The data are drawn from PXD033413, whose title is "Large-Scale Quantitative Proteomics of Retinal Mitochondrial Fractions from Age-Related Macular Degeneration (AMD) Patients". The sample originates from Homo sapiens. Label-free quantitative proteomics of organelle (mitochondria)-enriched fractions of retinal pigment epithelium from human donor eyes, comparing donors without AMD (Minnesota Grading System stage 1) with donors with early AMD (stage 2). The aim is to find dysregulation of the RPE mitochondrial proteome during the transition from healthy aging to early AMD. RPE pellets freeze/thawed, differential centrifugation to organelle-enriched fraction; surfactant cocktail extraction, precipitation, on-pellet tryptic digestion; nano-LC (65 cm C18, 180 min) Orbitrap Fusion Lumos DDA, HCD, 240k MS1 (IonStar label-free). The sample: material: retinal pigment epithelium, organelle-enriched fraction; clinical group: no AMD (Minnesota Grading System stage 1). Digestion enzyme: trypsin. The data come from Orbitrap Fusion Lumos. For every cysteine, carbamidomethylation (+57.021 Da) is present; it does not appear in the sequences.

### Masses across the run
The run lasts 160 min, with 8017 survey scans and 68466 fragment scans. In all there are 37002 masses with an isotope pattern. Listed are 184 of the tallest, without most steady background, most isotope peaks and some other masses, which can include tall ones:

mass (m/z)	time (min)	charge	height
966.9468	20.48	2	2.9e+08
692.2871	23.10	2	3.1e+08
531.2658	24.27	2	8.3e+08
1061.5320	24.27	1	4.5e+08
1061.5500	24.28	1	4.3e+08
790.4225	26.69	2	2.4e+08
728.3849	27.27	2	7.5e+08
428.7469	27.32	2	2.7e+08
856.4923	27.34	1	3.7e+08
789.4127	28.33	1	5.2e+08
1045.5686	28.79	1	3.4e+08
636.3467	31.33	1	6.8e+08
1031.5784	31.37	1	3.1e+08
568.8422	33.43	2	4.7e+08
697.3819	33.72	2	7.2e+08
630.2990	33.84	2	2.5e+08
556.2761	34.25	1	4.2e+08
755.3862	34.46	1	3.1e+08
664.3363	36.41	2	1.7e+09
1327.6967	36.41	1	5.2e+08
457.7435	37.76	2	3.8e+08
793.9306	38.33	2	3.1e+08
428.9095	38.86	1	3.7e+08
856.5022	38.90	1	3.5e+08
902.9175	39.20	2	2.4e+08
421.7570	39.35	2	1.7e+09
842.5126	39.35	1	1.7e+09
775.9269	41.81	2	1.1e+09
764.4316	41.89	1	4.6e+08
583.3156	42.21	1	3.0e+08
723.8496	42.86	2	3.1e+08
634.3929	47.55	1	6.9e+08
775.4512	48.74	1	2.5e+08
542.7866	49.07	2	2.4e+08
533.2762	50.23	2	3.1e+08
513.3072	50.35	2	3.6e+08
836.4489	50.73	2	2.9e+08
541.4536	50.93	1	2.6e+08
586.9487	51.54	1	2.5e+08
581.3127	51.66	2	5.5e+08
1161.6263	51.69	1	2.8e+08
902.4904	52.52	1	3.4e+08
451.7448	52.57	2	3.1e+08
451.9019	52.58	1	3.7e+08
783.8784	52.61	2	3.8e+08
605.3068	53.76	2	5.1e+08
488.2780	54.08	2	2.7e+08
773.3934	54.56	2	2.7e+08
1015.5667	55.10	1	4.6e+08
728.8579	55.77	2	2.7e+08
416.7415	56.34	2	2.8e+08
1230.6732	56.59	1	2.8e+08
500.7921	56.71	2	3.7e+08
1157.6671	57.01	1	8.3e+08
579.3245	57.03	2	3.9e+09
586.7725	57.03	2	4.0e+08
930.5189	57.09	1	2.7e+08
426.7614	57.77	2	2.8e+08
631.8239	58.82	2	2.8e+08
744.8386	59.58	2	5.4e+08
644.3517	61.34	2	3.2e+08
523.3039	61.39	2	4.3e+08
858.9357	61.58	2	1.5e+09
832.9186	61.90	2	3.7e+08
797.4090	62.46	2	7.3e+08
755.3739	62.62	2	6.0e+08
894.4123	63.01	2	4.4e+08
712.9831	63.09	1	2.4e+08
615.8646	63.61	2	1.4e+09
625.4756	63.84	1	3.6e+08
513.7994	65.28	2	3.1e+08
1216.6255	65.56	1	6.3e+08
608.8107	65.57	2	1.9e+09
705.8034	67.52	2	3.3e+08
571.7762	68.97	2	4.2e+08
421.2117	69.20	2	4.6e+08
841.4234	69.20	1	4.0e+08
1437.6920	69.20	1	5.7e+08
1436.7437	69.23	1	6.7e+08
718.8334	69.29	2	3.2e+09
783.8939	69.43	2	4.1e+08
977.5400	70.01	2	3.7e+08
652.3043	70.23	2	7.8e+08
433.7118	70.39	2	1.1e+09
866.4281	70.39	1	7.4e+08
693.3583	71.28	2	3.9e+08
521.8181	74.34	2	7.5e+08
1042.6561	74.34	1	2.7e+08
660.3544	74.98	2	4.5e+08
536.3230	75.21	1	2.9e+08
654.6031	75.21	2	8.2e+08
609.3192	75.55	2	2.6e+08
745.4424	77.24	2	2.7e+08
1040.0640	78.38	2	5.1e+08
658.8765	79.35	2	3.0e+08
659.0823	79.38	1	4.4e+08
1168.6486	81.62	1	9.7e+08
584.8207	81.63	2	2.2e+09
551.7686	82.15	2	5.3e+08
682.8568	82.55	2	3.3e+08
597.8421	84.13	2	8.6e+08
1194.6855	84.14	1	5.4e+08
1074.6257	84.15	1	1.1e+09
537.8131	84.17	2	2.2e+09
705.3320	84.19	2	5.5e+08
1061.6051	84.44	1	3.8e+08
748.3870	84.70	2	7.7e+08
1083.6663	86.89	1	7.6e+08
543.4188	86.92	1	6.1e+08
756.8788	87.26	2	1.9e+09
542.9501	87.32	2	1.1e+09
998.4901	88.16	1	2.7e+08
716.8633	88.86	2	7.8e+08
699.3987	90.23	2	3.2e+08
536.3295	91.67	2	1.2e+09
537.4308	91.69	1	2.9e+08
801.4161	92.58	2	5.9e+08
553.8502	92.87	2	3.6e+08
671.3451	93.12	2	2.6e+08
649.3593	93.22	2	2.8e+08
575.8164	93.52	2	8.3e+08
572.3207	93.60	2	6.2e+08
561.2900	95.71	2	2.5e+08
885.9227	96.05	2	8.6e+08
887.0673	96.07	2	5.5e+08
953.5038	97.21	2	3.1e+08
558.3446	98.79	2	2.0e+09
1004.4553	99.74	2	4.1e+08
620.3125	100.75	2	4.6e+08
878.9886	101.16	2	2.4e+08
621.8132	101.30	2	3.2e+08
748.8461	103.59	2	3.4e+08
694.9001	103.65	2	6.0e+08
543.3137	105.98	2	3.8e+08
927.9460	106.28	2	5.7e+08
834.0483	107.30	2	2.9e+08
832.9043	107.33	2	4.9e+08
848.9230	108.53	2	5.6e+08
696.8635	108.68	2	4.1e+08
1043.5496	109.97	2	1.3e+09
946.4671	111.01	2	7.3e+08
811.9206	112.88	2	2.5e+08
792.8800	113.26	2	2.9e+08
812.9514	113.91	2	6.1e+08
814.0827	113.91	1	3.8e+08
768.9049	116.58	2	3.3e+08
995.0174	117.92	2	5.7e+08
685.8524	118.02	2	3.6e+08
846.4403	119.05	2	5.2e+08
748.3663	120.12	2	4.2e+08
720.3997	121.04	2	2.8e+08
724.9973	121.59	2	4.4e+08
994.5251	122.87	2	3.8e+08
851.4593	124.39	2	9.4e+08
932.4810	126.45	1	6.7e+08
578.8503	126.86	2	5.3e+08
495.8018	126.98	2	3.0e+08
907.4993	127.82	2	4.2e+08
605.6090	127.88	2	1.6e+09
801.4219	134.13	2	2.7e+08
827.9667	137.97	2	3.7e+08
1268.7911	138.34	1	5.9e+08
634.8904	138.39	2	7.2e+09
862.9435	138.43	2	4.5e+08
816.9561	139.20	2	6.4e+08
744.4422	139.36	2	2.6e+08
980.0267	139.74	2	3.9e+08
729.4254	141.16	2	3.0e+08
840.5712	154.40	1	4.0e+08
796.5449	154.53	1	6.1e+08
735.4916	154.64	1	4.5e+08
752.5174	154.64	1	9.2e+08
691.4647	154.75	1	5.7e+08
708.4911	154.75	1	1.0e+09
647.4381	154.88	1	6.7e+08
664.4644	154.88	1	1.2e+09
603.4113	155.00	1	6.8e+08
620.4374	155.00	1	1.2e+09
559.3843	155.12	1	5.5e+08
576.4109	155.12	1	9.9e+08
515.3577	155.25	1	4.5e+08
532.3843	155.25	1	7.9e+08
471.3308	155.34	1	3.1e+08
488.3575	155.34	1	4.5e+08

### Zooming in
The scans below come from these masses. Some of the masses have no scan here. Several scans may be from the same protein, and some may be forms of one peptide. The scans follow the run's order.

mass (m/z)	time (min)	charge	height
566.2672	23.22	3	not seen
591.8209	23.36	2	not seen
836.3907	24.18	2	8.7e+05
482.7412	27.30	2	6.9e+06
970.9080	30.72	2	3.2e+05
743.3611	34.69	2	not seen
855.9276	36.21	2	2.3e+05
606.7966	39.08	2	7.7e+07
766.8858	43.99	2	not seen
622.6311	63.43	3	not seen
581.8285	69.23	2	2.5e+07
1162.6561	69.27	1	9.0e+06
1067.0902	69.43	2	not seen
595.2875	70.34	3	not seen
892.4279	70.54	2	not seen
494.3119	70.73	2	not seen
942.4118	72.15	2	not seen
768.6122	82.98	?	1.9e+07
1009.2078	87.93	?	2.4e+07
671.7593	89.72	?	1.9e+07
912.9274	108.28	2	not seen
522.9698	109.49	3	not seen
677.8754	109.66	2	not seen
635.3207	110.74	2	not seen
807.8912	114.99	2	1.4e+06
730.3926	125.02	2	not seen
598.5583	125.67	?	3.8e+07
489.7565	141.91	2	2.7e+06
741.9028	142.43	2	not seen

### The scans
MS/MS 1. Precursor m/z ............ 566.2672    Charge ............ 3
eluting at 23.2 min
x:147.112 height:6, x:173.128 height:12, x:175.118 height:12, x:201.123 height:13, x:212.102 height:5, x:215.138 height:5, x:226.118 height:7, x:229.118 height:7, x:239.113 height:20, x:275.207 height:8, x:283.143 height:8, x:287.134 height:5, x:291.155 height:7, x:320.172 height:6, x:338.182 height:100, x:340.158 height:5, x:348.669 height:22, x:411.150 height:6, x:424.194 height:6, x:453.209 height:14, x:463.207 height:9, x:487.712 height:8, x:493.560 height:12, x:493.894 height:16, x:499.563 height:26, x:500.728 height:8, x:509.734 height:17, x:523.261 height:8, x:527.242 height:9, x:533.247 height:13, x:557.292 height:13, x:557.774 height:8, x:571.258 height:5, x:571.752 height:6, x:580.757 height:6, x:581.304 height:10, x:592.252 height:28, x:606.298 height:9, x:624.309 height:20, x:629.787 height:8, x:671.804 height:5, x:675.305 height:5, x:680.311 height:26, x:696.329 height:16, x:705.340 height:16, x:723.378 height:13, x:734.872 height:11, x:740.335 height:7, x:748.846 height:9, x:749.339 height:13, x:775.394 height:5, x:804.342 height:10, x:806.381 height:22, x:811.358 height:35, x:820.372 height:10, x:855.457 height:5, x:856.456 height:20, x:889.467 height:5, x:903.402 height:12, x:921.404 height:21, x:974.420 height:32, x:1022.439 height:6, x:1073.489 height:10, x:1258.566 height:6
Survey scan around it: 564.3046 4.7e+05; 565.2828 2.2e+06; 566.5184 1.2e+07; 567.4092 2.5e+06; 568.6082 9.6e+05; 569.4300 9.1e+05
Proposed peptides:
* VTHTGQVYDDKDYR (99%)
Protein: NADH dehydrogenase [ubiquinone] iron-sulfur protein 6, mitochondrial (NDUFS6, O75380)
Identified fragments:
y1 175.118
y3 453.209
y4 581.304
y4++ 291.155
y5 696.329
y5++ 348.669
y6 811.358
y7 974.420
y7++ 487.712
y8 1073.489
y10 1258.566
y10++ 629.787
y12++ 748.846
y12+++ 499.563
y13+++ 533.247
b2 201.123
b3 338.182
b6 624.309
b7 723.378
b12++ 680.311
y5-NH3++ 340.158
y12-NH3++ 740.335
b3-H2O 320.172
b6-H2O 606.298
b12-NH3++ 671.804
a2 173.128
int TH 239.113
int TGQ 287.134
int HTGQ 424.194

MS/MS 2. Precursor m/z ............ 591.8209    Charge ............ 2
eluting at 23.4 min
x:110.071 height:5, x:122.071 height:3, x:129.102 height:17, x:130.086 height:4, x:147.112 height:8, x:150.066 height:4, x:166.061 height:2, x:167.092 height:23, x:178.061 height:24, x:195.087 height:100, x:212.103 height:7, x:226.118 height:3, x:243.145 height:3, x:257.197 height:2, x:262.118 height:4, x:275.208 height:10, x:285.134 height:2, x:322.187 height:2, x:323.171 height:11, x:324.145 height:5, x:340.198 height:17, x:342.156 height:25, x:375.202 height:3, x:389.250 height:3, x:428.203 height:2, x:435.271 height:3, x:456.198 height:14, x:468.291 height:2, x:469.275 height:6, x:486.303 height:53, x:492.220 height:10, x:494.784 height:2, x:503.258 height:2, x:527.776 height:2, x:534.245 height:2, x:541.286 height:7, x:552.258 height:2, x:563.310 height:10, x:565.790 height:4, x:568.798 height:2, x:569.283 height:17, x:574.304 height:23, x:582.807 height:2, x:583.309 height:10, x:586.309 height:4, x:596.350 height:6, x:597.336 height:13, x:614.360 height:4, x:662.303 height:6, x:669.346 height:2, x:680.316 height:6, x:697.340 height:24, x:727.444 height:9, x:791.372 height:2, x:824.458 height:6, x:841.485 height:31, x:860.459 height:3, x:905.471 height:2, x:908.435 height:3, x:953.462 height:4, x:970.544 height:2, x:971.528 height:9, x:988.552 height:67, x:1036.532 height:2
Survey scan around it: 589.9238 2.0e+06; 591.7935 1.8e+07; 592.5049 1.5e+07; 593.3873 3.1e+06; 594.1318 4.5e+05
Proposed peptides:
* GHFNIQPNKK (99%)
Protein: NADH-cytochrome b5 reductase 1 (CYB5R1, Q9UHQ9)
Identified fragments:
y1 147.112
y2 275.208
y3 389.250
y4 486.303
y5 614.360
y6 727.444
y7 841.485
y8 988.552
y8++ 494.784
y9++ 563.310
b2 195.087
b3 342.156
b4 456.198
b5 569.283
b6 697.340
b8 908.435
b9 1036.532
y1-H2O 129.102
y1-NH3 130.086
y2-H2O 257.197
y4-H2O 468.291
y4-NH3 469.275
y5-NH3 597.336
y7-NH3 824.458
y8-NH3 971.528
b3-H2O 324.145
b5-NH3 552.258
b6-NH3 680.316
a2 167.092
a4 428.203
a5 541.286
a6 669.346
p-NH3++ 583.309
int PN 212.103
int QP 226.118
int NK 243.145
int FN 262.118
int HF 285.134
int PNK 340.198
int FNI 375.202
int FNIQ 503.258
Imm-H 110.071

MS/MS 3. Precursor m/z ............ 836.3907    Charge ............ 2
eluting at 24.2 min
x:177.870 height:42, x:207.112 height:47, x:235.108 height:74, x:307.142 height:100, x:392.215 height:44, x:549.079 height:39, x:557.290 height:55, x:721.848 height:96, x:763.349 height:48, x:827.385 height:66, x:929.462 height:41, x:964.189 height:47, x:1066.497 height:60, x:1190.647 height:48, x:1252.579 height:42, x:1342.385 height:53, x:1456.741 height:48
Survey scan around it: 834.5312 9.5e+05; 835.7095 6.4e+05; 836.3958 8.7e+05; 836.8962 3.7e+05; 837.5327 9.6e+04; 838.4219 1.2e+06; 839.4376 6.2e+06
Proposed peptides:
* YALEEHEKDHLCK (99%)
Protein: Protein unc-13 homolog B (UNC13B, O14795)
Identified fragments:
y2 307.142
y4 557.290
y7 929.462
y8 1066.497
b2 235.108
b10 1252.579
b12++ 763.349
a2 207.112
p-H2O++ 827.385

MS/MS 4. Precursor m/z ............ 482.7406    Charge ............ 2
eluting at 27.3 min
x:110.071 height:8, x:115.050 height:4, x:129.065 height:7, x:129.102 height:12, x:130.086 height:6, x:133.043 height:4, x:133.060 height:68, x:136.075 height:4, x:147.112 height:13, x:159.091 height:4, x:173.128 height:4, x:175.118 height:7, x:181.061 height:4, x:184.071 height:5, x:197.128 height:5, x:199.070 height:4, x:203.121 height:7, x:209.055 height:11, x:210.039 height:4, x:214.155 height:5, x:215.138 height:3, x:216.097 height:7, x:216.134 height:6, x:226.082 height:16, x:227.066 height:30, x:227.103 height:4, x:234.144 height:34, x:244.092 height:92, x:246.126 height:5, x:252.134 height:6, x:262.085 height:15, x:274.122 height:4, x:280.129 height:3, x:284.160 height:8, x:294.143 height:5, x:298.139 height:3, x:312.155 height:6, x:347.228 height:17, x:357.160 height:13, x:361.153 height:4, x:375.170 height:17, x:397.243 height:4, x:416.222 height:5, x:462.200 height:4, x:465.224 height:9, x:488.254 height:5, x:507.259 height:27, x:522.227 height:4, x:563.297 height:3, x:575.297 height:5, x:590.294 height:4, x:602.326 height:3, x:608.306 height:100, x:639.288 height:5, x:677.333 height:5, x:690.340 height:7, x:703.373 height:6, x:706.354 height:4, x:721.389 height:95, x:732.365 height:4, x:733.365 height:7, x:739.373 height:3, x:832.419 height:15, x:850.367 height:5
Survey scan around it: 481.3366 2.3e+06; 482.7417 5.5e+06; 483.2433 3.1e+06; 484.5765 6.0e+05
Proposed peptides:
* DQITCISK (99%)
Protein: Prolow-density lipoprotein receptor-related protein 1 (LRP1, Q07954)
Identified fragments:
y1 147.112
y2 234.144
y3 347.228
y4 507.259
y5 608.306
y6 721.389
b2 244.092
y1-H2O 129.102
y1-NH3 130.086
y2-H2O 216.134
y5-H2O 590.294
y6-H2O 703.373
y7-NH3 832.419
y7-H2O++ 416.222
b2-H2O 226.082
b2-NH3 227.066
a2 216.097
int IT-H2O 197.128
int IT 215.138
int CI-CO 246.126
int TC 262.085
int CI 274.122
int ITC-H2O 357.160
int CIS 361.153
int ITC 375.170
int TCIS 462.200
int ITCI 488.254
Imm-C(cam) 133.043

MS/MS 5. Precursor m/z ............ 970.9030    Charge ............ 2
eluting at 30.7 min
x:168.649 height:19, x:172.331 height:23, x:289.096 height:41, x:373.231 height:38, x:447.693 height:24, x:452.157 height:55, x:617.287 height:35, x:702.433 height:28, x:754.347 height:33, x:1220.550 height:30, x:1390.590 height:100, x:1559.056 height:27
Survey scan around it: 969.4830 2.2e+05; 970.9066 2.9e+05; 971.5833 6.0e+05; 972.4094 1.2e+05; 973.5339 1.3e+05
Proposed peptides:
* CQYVGNCSFAHSPEER (90%)
Protein: Zinc finger CCCH domain-containing protein 7B (ZC3H7B, Q9UGR2) (or a close relative)
Identified fragments:
y5 617.287
y6 754.347
y12 1390.590
b2 289.096
b3 452.157

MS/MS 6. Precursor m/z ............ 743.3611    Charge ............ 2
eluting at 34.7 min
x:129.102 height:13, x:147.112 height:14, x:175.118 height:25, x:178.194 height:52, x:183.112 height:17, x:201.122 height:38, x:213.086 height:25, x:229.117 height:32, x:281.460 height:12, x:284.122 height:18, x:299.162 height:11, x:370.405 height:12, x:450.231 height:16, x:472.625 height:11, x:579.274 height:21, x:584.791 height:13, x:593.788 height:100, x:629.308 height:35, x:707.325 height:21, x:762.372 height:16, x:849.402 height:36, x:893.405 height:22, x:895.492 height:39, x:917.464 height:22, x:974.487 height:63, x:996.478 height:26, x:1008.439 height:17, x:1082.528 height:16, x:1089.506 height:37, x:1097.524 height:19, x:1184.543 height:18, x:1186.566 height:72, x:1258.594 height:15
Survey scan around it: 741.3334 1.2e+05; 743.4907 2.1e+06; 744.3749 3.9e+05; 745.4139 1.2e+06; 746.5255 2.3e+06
Proposed peptides:
* EVAPDGPLQESSTR (99%)
Protein: FK506-binding protein 15 (FKBP15, Q5T1M5)
Identified fragments:
y1 175.118
y4 450.231
y5 579.274
y6 707.325
y8 917.464
y9 974.487
y10 1089.506
y11 1186.566
y11++ 593.788
y12++ 629.308
b2 229.117
y11-H2O++ 584.791
a2 201.122
int PD 213.086
int APD 284.122

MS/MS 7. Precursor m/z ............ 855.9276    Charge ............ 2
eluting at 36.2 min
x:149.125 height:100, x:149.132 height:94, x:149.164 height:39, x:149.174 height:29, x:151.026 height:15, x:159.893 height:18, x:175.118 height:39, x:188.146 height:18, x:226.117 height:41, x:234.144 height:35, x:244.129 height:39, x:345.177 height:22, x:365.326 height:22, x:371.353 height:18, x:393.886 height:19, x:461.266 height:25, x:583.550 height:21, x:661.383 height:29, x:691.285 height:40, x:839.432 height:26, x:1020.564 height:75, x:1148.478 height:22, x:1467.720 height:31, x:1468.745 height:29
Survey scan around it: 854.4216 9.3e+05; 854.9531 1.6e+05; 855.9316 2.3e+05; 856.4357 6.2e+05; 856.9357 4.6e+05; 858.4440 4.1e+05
Proposed peptides:
* DKTGSSDPYVTVQVSK (90%)
Protein: Protein unc-13 homolog B (UNC13B, O14795)
Identified fragments:
y2 234.144
y4 461.266
y6 661.383
y9 1020.564
y14 1467.720
b2 244.129
b3 345.177
b7 691.285
b2-H2O 226.117

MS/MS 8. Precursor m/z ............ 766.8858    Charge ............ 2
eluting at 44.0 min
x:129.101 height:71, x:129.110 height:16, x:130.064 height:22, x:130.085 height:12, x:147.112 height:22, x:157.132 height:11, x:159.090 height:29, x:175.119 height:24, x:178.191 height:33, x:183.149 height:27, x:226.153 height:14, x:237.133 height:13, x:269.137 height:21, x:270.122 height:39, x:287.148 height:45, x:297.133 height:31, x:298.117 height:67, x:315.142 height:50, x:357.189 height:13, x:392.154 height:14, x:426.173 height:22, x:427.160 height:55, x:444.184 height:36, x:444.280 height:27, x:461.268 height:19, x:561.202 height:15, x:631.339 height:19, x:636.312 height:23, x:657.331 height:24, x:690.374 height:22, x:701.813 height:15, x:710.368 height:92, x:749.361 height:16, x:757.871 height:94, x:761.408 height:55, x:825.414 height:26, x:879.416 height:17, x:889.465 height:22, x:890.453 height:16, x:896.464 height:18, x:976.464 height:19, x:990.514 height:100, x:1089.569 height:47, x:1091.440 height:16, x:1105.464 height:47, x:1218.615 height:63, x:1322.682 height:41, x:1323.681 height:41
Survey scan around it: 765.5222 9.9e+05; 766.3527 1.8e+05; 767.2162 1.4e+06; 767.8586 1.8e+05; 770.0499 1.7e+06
Proposed peptides:
* QWEVTQATQNTVK (99%)
Protein: FYVE and coiled-coil domain-containing protein 1 (FYCO1, Q9BQS8)
Identified fragments:
y1 147.112
y4 461.268
y6 690.374
y7 761.408
y8 889.465
y9 990.514
y10 1089.569
y11 1218.615
b2 315.142
b3 444.184
y1-H2O 129.101
y1-NH3 130.085
b2-H2O 297.133
b2-NH3 298.117
b3-H2O 426.173
b3-NH3 427.160
a2 287.148
p-H2O++ 757.871
Imm-W 159.090

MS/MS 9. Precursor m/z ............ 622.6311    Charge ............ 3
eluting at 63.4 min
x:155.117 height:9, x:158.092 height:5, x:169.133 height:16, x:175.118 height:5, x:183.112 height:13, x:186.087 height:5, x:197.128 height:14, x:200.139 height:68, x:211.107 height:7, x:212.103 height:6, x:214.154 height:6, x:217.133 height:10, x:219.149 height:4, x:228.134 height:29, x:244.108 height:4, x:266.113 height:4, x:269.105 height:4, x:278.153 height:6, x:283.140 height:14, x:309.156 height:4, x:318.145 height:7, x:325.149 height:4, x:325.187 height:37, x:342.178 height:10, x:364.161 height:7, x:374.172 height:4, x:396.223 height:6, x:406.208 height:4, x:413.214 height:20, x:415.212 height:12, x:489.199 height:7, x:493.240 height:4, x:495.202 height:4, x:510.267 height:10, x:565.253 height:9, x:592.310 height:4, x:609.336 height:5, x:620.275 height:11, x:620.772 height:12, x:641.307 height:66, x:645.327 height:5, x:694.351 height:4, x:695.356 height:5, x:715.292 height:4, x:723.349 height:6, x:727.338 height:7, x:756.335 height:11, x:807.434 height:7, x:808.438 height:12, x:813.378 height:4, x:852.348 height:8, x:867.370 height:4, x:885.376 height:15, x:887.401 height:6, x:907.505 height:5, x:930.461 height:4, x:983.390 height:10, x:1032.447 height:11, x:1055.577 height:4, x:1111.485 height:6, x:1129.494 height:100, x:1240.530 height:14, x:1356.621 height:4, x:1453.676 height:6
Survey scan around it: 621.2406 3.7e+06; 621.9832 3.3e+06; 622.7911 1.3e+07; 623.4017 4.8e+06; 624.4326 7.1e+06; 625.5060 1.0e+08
Proposed peptides:
* NLNAPVQPFEDPEHMK (99%)
Protein: Prolow-density lipoprotein receptor-related protein 1 (LRP1, Q07954)
Identified fragments:
y2 278.153
y3 415.212
y5 641.307
y6 756.335
y7 885.376
y8 1032.447
y9 1129.494
y9++ 565.253
y11 1356.621
y12 1453.676
y12++ 727.338
b2 228.134
b3 342.178
b4 413.214
b5 510.267
b6 609.336
y7-H2O 867.370
y9-H2O 1111.485
y10-NH3 1240.530
y10-H2O++ 620.275
y10-NH3++ 620.772
b2-NH3 211.107
b3-NH3 325.149
b5-NH3 493.240
b6-NH3 592.310
a2 200.139
int NA-CO 158.092
int PV-CO 169.133
int NA 186.087
int PV 197.128
int HM 269.105
int NAP 283.140
int PVQ 325.187
int PEH 364.161
int PFE 374.172
int LNAP 396.223
int PFED 489.199
int PEHM 495.202
int PFEDPE 715.292

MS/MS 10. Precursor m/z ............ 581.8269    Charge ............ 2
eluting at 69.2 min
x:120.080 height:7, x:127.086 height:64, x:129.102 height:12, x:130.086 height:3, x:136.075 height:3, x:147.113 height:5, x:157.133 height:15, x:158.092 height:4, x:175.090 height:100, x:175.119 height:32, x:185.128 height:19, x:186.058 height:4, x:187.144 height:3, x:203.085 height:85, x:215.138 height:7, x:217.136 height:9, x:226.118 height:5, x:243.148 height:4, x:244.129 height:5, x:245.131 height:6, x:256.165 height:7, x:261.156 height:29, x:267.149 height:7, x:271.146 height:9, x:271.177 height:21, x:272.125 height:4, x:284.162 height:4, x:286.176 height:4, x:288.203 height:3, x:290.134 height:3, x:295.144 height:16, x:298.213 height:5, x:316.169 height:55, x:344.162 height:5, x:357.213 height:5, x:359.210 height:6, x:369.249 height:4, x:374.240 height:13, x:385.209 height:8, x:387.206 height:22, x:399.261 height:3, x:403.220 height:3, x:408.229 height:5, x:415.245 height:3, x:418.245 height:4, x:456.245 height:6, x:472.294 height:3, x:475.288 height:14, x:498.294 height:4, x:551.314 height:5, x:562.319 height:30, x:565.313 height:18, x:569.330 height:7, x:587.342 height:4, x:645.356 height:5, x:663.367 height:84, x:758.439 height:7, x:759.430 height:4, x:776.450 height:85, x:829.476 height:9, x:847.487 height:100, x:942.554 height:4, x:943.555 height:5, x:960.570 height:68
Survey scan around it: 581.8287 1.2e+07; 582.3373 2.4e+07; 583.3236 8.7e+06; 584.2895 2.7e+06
Proposed peptides:
* AMLALTSTLNK (99%)
Protein: Protein OS-9 (OS9, Q13438)
Identified fragments:
y1 147.113
y2 261.156
y3 374.240
y4 475.288
y5 562.319
y6 663.367
y7 776.450
y8 847.487
y9 960.570
b2 203.085
b3 316.169
b4 387.206
y1-H2O 129.102
y1-NH3 130.086
y2-NH3 244.129
y3-NH3 357.213
y6-H2O 645.356
y7-H2O 758.439
y7-NH3 759.430
y8-H2O 829.476
y8-H2O++ 415.245
y9-H2O 942.554
a2 175.090
a4 359.210
int LA-CO 157.133
int LA 185.128
int LT-CO 187.144
int LT 215.138
int ML-CO 217.136
int ML 245.131
int TST-H2O 272.125
int ALT 286.176
int TST 290.134
int LAL 298.213
int LALT 399.261
int LTST 403.220
y9-H2O isotope 943.555

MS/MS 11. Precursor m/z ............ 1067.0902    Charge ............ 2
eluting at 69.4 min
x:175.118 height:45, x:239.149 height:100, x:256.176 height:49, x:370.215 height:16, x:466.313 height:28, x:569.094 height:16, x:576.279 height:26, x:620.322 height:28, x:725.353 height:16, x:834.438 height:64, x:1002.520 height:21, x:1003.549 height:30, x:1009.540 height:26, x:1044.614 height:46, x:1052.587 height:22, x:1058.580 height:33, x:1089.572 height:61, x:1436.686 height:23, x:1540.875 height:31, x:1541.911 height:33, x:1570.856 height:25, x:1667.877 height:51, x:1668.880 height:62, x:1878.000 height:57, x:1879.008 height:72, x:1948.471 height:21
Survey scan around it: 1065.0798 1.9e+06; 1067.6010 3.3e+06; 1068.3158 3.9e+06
Proposed peptides:
* VRPLPPAAIESPAVAAPAYSR (90%)
Protein: Heat shock protein beta-1 (HSPB1, P04792)
Identified fragments:
y1 175.118
y8 834.438
y10 1002.520
y11 1089.572
y17 1667.877
y19 1878.000
b2 256.176
b4 466.313
b10 1044.614
b16 1540.875
y5-NH3 576.279
b2-NH3 239.149
p-NH3++ 1058.580
y17 isotope 1668.880
y19 isotope 1879.008

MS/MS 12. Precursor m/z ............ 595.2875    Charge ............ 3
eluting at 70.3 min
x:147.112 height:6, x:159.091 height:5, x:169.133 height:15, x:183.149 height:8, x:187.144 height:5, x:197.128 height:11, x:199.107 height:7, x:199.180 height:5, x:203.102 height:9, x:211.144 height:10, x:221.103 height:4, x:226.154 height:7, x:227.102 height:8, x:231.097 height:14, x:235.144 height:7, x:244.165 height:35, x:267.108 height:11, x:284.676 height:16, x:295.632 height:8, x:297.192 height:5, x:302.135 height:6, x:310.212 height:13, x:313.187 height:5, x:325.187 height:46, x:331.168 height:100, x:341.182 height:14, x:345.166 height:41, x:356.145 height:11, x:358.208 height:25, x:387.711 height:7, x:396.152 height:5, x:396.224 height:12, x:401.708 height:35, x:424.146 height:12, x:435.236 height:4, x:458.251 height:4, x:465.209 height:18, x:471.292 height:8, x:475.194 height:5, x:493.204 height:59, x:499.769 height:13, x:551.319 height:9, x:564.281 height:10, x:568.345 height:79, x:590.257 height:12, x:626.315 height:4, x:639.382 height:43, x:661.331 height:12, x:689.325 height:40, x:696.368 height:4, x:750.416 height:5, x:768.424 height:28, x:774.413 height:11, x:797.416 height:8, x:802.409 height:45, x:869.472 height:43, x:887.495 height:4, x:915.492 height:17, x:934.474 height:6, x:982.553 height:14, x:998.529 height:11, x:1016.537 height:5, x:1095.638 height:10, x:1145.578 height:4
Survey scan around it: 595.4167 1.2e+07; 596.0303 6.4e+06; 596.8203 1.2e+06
Proposed peptides:
* VYWTNWHTGTISYR (60%)
Protein: Prolow-density lipoprotein receptor-related protein 1 (LRP1, Q07954), if the peptide is right
Identified fragments:
y6 696.368
y7 797.416
y8 934.474
a2 235.144
Imm-W 159.091

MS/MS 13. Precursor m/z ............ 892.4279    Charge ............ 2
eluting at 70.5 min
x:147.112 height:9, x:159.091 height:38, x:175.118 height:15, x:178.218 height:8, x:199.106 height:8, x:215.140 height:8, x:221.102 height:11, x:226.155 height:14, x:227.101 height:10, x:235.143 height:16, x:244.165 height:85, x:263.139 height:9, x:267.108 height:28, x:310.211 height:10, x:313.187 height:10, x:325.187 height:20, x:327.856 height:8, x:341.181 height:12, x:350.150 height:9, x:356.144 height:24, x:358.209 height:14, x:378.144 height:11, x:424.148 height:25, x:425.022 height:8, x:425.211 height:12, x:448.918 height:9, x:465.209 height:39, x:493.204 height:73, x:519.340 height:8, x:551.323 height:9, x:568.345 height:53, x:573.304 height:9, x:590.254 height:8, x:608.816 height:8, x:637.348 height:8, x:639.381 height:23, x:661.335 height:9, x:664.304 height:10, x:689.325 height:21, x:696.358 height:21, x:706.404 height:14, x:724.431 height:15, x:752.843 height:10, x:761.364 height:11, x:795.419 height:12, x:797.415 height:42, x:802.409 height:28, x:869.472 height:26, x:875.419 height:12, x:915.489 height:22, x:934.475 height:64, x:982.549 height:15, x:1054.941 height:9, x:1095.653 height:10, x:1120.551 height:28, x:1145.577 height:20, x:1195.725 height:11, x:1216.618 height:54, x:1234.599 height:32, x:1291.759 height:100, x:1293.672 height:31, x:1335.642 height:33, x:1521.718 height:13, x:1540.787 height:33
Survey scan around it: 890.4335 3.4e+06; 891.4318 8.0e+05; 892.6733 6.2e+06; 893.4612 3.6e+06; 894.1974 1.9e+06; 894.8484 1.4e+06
Proposed peptides:
* VYWTNWHTGTISYR (99%)
Protein: Prolow-density lipoprotein receptor-related protein 1 (LRP1, Q07954)
Identified fragments:
y1 175.118
y3 425.211
y6 696.358
y7 797.415
y8 934.475
y9 1120.551
y10 1234.599
y11 1335.642
y12 1521.718
y12++ 761.364
b2 263.139
b5 664.304
y12-NH3++ 752.843
a2 235.143
Imm-W 159.091

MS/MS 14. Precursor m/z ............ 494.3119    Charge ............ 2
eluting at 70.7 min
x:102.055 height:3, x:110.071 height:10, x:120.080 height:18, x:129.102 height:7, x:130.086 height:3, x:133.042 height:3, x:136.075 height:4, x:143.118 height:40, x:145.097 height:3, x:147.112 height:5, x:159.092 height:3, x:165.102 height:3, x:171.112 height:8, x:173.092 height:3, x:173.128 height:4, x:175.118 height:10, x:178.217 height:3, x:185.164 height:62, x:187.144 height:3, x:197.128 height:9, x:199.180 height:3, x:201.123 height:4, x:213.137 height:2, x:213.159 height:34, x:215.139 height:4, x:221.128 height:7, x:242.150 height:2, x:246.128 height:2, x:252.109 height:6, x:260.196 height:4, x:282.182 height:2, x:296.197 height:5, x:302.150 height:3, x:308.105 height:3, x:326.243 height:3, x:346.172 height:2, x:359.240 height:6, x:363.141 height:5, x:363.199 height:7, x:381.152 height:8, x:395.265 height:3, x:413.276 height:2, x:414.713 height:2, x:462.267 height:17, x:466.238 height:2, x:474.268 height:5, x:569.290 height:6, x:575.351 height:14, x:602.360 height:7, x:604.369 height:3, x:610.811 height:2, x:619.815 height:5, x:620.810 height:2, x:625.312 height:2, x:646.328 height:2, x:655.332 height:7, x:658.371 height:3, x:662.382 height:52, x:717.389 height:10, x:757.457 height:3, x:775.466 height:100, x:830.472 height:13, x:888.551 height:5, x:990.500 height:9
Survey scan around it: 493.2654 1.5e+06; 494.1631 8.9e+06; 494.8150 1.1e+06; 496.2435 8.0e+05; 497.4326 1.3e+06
Proposed peptides:
* VILSLVSTR (99%)
Protein: Receptor-type tyrosine-protein phosphatase zeta (PTPRZ1, P23471)
Identified fragments:
y1 175.118
y3 363.199
y4 462.267
y5 575.351
y6 662.382
y7 775.466
y8 888.551
b2 213.159
b3 326.243
b4 413.276
y3-NH3 346.172
y7-H2O 757.457
b4-H2O 395.265
a2 185.164
int LS-CO 173.128
int LS 201.123
Likely also present: GLATFCLDKDALR (3+, m/z 493.92): b2 171.112, b3 242.150, y3 359.240, y4 474.268, y5 602.360, y6 717.389, y7 830.472, y8 990.500

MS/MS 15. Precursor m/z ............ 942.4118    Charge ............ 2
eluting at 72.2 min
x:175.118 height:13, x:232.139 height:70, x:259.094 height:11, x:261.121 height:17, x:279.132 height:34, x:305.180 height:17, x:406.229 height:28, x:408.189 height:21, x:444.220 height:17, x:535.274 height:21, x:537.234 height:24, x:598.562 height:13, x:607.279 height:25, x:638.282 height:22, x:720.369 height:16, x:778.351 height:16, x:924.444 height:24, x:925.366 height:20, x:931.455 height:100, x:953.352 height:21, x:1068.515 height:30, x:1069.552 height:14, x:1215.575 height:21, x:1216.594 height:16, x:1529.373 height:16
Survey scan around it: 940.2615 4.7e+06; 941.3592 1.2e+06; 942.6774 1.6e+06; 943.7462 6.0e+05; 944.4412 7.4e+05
Proposed peptides:
* FTCEMFHPNIYPDGR (99%)
Protein: Ubiquitin-conjugating enzyme E2 G2 (UBE2G2, P60604)
Identified fragments:
y1 175.118
y2 232.139
y4 444.220
y5 607.279
y6 720.369
y8 931.455
y9 1068.515
y10 1215.575
b7 953.352
a7 925.366
int YP 261.121

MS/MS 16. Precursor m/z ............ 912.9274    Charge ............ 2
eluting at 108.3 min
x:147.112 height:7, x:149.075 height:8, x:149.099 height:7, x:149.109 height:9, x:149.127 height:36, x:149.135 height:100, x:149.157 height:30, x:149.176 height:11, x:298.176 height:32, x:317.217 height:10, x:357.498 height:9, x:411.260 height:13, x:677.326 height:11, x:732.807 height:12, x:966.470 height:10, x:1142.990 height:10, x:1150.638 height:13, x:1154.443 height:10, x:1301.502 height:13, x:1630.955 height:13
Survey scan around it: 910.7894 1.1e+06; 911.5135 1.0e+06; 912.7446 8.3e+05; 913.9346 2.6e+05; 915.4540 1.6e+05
Proposed peptides:
* SPLIIFSDCDMNN[Deamidated]AVK (60%)
* SPLIIFSDCDMN[Deamidated]NAVK (25%)
The site of the modification is ambiguous.
Protein: 4-trimethylaminobutyraldehyde dehydrogenase (ALDH9A1, P49189)
Identified fragments for the leading candidate:
y1 147.112
y3 317.217
y6 677.326
y10 1154.443
y11 1301.502
b3 298.176
b4 411.260

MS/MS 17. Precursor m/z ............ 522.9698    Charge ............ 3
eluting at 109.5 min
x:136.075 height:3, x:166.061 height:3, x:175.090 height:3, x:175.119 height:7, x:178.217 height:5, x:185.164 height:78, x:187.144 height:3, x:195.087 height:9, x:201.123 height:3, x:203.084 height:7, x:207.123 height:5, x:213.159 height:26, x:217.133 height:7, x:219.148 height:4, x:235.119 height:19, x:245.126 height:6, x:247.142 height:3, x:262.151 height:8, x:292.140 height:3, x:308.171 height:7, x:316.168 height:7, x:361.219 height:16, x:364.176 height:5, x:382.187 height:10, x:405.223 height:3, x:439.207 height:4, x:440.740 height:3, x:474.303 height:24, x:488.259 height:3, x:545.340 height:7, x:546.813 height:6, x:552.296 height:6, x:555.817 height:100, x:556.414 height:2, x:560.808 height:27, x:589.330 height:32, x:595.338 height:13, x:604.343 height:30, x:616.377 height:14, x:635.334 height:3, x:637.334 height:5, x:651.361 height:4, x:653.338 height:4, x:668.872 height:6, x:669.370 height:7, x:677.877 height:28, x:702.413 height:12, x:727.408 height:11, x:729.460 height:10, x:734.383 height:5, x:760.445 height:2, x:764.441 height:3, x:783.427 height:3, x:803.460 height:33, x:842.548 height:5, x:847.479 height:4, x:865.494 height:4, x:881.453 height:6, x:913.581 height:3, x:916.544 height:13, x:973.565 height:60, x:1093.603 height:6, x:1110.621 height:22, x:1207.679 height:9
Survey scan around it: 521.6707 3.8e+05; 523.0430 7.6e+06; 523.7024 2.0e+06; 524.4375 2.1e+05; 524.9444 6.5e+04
Proposed peptides:
* IVFPHGITLDLVSR (99%)
Protein: Prolow-density lipoprotein receptor-related protein 1 (LRP1, Q07954)
Identified fragments:
y1 175.119
y2 262.151
y3 361.219
y4 474.303
y5 589.330
y6 702.413
y7 803.460
y8 916.544
y9 973.565
y10 1110.621
y10++ 555.817
y11 1207.679
y11++ 604.343
y12++ 677.877
y13++ 727.408
b2 213.159
b6 651.361
b7 764.441
b8 865.494
b10 1093.603
y2-NH3 245.126
y10-H2O++ 546.813
y11-H2O++ 595.338
y12-H2O++ 668.872
y12-NH3++ 669.370
b8-H2O 847.479
a2 185.164
int HG 195.087
int PH-CO 207.123
int VF-CO 219.148
int PH 235.119
int VF 247.142
int PHG 292.140
int HGI 308.171
int FPH 382.187
int PHGI 405.223
int FPHG 439.207
Likely also present: MALLATVLGR (2+, m/z 522.81): b2 203.084, b3 316.168, y5 545.340, y6 616.377, y7 729.460, y8 842.548, y9 913.581

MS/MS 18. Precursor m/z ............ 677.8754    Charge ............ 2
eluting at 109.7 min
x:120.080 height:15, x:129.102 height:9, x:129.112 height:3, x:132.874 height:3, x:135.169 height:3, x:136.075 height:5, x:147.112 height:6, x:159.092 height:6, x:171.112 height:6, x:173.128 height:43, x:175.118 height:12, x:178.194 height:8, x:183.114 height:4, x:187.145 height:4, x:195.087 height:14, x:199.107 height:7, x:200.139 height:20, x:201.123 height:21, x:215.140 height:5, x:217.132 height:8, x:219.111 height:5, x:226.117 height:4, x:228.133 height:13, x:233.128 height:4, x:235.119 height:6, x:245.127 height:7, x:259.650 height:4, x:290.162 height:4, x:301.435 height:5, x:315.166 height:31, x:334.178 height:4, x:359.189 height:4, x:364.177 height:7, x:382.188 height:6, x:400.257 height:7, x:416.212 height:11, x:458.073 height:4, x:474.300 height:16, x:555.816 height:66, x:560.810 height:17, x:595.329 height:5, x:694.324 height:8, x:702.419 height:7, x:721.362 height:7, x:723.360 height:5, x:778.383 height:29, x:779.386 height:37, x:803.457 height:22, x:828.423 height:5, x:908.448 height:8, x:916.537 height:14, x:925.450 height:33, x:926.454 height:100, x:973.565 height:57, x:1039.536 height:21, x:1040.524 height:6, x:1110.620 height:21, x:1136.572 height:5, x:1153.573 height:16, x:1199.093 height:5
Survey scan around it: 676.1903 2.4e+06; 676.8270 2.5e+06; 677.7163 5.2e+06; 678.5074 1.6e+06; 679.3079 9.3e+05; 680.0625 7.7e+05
Relative to scan 17, the neutral mass is about 212.15 Da lighter. Shared peaks include scan 17's y1, y4, y6, y7, y8, y9, y10 and y10++.
Proposed peptides:
* FPHGITLDLVSR (99%)
Protein: Prolow-density lipoprotein receptor-related protein 1 (LRP1, Q07954)
Identified fragments:
y1 175.118
y4 474.300
y6 702.419
y7 803.457
y8 916.537
y9 973.565
y10 1110.620
y10++ 555.816
b2 245.127
b3 382.188
y11-H2O++ 595.329
b3-H2O 364.177
a2 217.132
Imm-F 120.080
Imm-R 129.112

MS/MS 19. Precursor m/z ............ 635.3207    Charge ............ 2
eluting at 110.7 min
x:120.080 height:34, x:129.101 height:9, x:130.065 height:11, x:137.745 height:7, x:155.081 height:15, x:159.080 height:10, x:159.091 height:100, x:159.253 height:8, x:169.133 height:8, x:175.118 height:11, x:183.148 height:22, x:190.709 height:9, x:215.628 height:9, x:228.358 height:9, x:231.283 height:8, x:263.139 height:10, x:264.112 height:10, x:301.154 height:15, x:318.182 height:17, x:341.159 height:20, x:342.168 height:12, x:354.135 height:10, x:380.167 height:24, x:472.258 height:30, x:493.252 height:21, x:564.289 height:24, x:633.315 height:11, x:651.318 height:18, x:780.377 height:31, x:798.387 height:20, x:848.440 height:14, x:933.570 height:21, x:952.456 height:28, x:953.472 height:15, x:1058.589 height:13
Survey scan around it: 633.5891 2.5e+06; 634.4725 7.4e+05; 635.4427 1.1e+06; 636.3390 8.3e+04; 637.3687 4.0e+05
Proposed peptides:
* NQHLASFPGWL (99%)
Protein: FYVE and coiled-coil domain-containing protein 1 (FYCO1, Q9BQS8)
Identified fragments:
y2 318.182
y4 472.258
b3 380.167
b4 493.252
b5 564.289
b6 651.318
b7 798.387
b9 952.456
b6-H2O 633.315
b7-H2O 780.377
int PG 155.081
int PGW 341.159
Imm-F 120.080
Imm-W 159.091

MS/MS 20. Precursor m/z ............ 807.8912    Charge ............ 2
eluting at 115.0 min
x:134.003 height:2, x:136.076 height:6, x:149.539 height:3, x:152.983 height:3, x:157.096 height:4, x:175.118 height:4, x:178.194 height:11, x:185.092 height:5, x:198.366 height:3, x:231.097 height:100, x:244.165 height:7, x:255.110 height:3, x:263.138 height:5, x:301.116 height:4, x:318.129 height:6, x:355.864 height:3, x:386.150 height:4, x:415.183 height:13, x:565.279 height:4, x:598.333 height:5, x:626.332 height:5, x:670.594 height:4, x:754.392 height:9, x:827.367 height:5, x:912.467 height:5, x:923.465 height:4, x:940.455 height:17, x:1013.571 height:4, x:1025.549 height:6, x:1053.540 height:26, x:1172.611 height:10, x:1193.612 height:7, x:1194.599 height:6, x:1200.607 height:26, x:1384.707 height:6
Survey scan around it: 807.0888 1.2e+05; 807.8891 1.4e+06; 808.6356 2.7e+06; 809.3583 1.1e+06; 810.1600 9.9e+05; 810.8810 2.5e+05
Proposed peptides:
* FLLDHQGELFPSPD (99%)
Protein: Rho GTPase-activating protein 1 (ARHGAP1, Q07960)
Identified fragments:
y2 231.097
y3 318.129
y4 415.183
b5 626.332
b6 754.392
b8 940.455
b9 1053.540
b10 1200.607
b12 1384.707
a5 598.333
a9 1025.549
a10 1172.611
int PS-CO 157.096
int PS 185.092

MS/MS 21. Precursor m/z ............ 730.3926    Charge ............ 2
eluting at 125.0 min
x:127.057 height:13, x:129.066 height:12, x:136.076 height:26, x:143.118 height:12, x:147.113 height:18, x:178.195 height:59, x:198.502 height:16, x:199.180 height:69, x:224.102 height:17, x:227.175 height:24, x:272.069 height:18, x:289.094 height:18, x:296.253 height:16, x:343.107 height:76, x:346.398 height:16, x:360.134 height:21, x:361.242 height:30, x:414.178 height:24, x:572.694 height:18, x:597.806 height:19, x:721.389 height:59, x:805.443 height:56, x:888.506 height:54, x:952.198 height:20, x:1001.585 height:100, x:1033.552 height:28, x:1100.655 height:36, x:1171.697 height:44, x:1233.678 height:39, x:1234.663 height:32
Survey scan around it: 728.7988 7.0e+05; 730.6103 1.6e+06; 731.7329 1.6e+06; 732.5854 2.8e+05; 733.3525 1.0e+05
Proposed peptides:
* QCAVLDLALDTIK (99%)
Protein: Protein unc-13 homolog B (UNC13B, O14795)
Identified fragments:
y1 147.113
y3 361.242
y8 888.506
y9 1001.585
y10 1100.655
y11 1171.697
b2 289.094
b3 360.134
b2-NH3 272.069
b3-NH3 343.107
p-H2O++ 721.389

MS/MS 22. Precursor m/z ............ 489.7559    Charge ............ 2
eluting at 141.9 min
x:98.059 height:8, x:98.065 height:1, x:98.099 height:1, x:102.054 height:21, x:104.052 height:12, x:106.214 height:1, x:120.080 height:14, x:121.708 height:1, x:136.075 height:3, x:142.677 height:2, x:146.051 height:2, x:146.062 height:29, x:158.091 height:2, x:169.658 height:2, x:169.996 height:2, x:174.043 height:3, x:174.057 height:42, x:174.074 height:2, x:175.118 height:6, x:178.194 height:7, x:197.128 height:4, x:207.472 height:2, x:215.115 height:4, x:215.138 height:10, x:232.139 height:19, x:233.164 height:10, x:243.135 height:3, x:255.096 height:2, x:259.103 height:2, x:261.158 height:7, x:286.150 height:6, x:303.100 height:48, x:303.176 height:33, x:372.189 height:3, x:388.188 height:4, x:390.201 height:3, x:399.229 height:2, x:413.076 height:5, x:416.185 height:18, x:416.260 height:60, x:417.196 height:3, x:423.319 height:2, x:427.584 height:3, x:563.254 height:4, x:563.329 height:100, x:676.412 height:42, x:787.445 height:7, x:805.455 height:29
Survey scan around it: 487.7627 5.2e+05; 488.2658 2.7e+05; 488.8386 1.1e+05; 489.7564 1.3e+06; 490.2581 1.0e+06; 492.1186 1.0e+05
Proposed peptides:
* [Acetyl]-MELFLAGR (99%)
Protein: L-xylulose reductase (DCXR, Q7Z4W1)
Identified fragments:
y1 175.118
y2 232.139
y3 303.176
y4 416.260
y5 563.329
y6 676.412
y7 805.455
b1 174.057
b2 303.100
b3 416.185
b4 563.254
y1-NH3 158.091
y2-NH3 215.115
y3-NH3 286.150
y4-NH3 399.229
y7-H2O 787.445
a1 146.062
a3 388.188
int EL-CO 215.138
int LF-CO 233.164
int EL 243.135
int LF 261.158
int ELF-H2O 372.189
int ELF 390.201
Imm-E 102.054
Imm-M 104.052
Imm-F 120.080

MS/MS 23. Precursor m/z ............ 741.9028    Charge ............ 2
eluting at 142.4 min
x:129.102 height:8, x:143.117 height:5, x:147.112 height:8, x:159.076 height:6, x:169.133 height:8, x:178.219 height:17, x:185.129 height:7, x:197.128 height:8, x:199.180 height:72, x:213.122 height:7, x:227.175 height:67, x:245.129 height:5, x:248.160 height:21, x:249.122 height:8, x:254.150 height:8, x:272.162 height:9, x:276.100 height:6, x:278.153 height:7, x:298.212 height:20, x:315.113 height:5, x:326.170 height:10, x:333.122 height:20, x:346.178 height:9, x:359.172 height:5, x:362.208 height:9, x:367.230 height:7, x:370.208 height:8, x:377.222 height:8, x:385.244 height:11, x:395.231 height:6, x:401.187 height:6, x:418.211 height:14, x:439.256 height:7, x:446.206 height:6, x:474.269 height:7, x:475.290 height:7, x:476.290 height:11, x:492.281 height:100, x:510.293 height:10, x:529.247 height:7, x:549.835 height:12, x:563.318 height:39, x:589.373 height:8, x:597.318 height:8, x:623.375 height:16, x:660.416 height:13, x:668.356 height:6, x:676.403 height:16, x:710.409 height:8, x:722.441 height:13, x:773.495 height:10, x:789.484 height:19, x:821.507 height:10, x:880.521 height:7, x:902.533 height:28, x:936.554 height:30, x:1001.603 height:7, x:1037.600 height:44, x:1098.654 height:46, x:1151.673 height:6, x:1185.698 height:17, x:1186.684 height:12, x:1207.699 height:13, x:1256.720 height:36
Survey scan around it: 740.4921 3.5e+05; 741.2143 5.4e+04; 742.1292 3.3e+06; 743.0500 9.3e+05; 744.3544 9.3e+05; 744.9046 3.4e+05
Proposed peptides:
* SGMGLTFLLAPFTK (99%)
Protein: Monocarboxylate transporter 5 (SLC16A4, O15374)
Identified fragments:
y1 147.112
y2 248.160
y3 395.231
y4 492.281
y5 563.318
y6 676.403
y7 789.484
y8 936.554
y9 1037.600
y11 1207.699
b3 276.100
b4 333.122
b5 446.206
y1-H2O 129.102
y3-H2O 377.222
y4-H2O 474.269
y9-H2O++ 510.293
b4-H2O 315.113
b6-H2O 529.247
a5 418.211
int GLT-H2O 254.150
int GLT 272.162
int PFT 346.178
int GMGL 359.172
int LTF 362.208
int LTFL 475.290
Likely also present: ILASPVELALVVMK (2+, m/z 741.95): b2 227.175, y2 278.153, b3 298.212, b4 385.244, y4 476.290, y5 589.373, b7 710.409, y7 773.495, y8 902.533, y9 1001.603, y10 1098.654, y12 1256.720

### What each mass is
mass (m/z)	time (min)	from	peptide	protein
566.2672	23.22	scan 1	VTHTGQVYDDKDYR	NDUFS6
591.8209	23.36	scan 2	GHFNIQPNKK	CYB5R1
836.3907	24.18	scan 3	YALEEHEKDHLCK	UNC13B
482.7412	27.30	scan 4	DQITCISK	LRP1
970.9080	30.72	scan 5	CQYVGNCSFAHSPEER	ZC3H7B (or a close relative)
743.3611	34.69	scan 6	EVAPDGPLQESSTR	FKBP15
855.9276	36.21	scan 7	DKTGSSDPYVTVQVSK	UNC13B
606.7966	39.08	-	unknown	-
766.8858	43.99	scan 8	QWEVTQATQNTVK	FYCO1
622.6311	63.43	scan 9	NLNAPVQPFEDPEHMK	LRP1
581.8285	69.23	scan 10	AMLALTSTLNK	OS9
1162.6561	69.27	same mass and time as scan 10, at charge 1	AMLALTSTLNK	OS9
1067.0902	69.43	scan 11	VRPLPPAAIESPAVAAPAYSR	HSPB1
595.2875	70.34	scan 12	VYWTNWHTGTISYR (uncertain)	LRP1, if the peptide is right
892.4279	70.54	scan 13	VYWTNWHTGTISYR	LRP1
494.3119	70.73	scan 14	VILSLVSTR	PTPRZ1
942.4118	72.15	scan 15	FTCEMFHPNIYPDGR	UBE2G2
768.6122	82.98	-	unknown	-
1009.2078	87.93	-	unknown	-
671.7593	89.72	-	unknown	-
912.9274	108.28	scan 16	SPLIIFSDCDMNN[Deamidated]AVK (site uncertain)	ALDH9A1
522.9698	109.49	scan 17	IVFPHGITLDLVSR	LRP1
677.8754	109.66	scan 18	FPHGITLDLVSR	LRP1
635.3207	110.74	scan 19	NQHLASFPGWL	FYCO1
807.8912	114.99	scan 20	FLLDHQGELFPSPD	ARHGAP1
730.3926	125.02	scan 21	QCAVLDLALDTIK	UNC13B
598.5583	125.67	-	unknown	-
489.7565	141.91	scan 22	[Acetyl]-MELFLAGR	DCXR
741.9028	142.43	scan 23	SGMGLTFLLAPFTK	SLC16A4

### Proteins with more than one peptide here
- Scans 3, 7 and 21: 3 peptides of Protein unc-13 homolog B (UNC13B, O14795). These scans cover residues 616-631, 1017-1029 and 1351-1363 of its 1591 residues.
- Scans 4, 9, 13, 17 and 18: 5 peptides of Prolow-density lipoprotein receptor-related protein 1 (LRP1, Q07954). These scans cover residues 36-43, 366-379, 2219-2234 and 3914-3927 of its 4544 residues. Scan 12 may belong here too.
- Scans 8 and 19: 2 peptides of FYVE and coiled-coil domain-containing protein 1 (FYCO1, Q9BQS8). These scans cover residues 301-313 and 362-372 of its 1478 residues.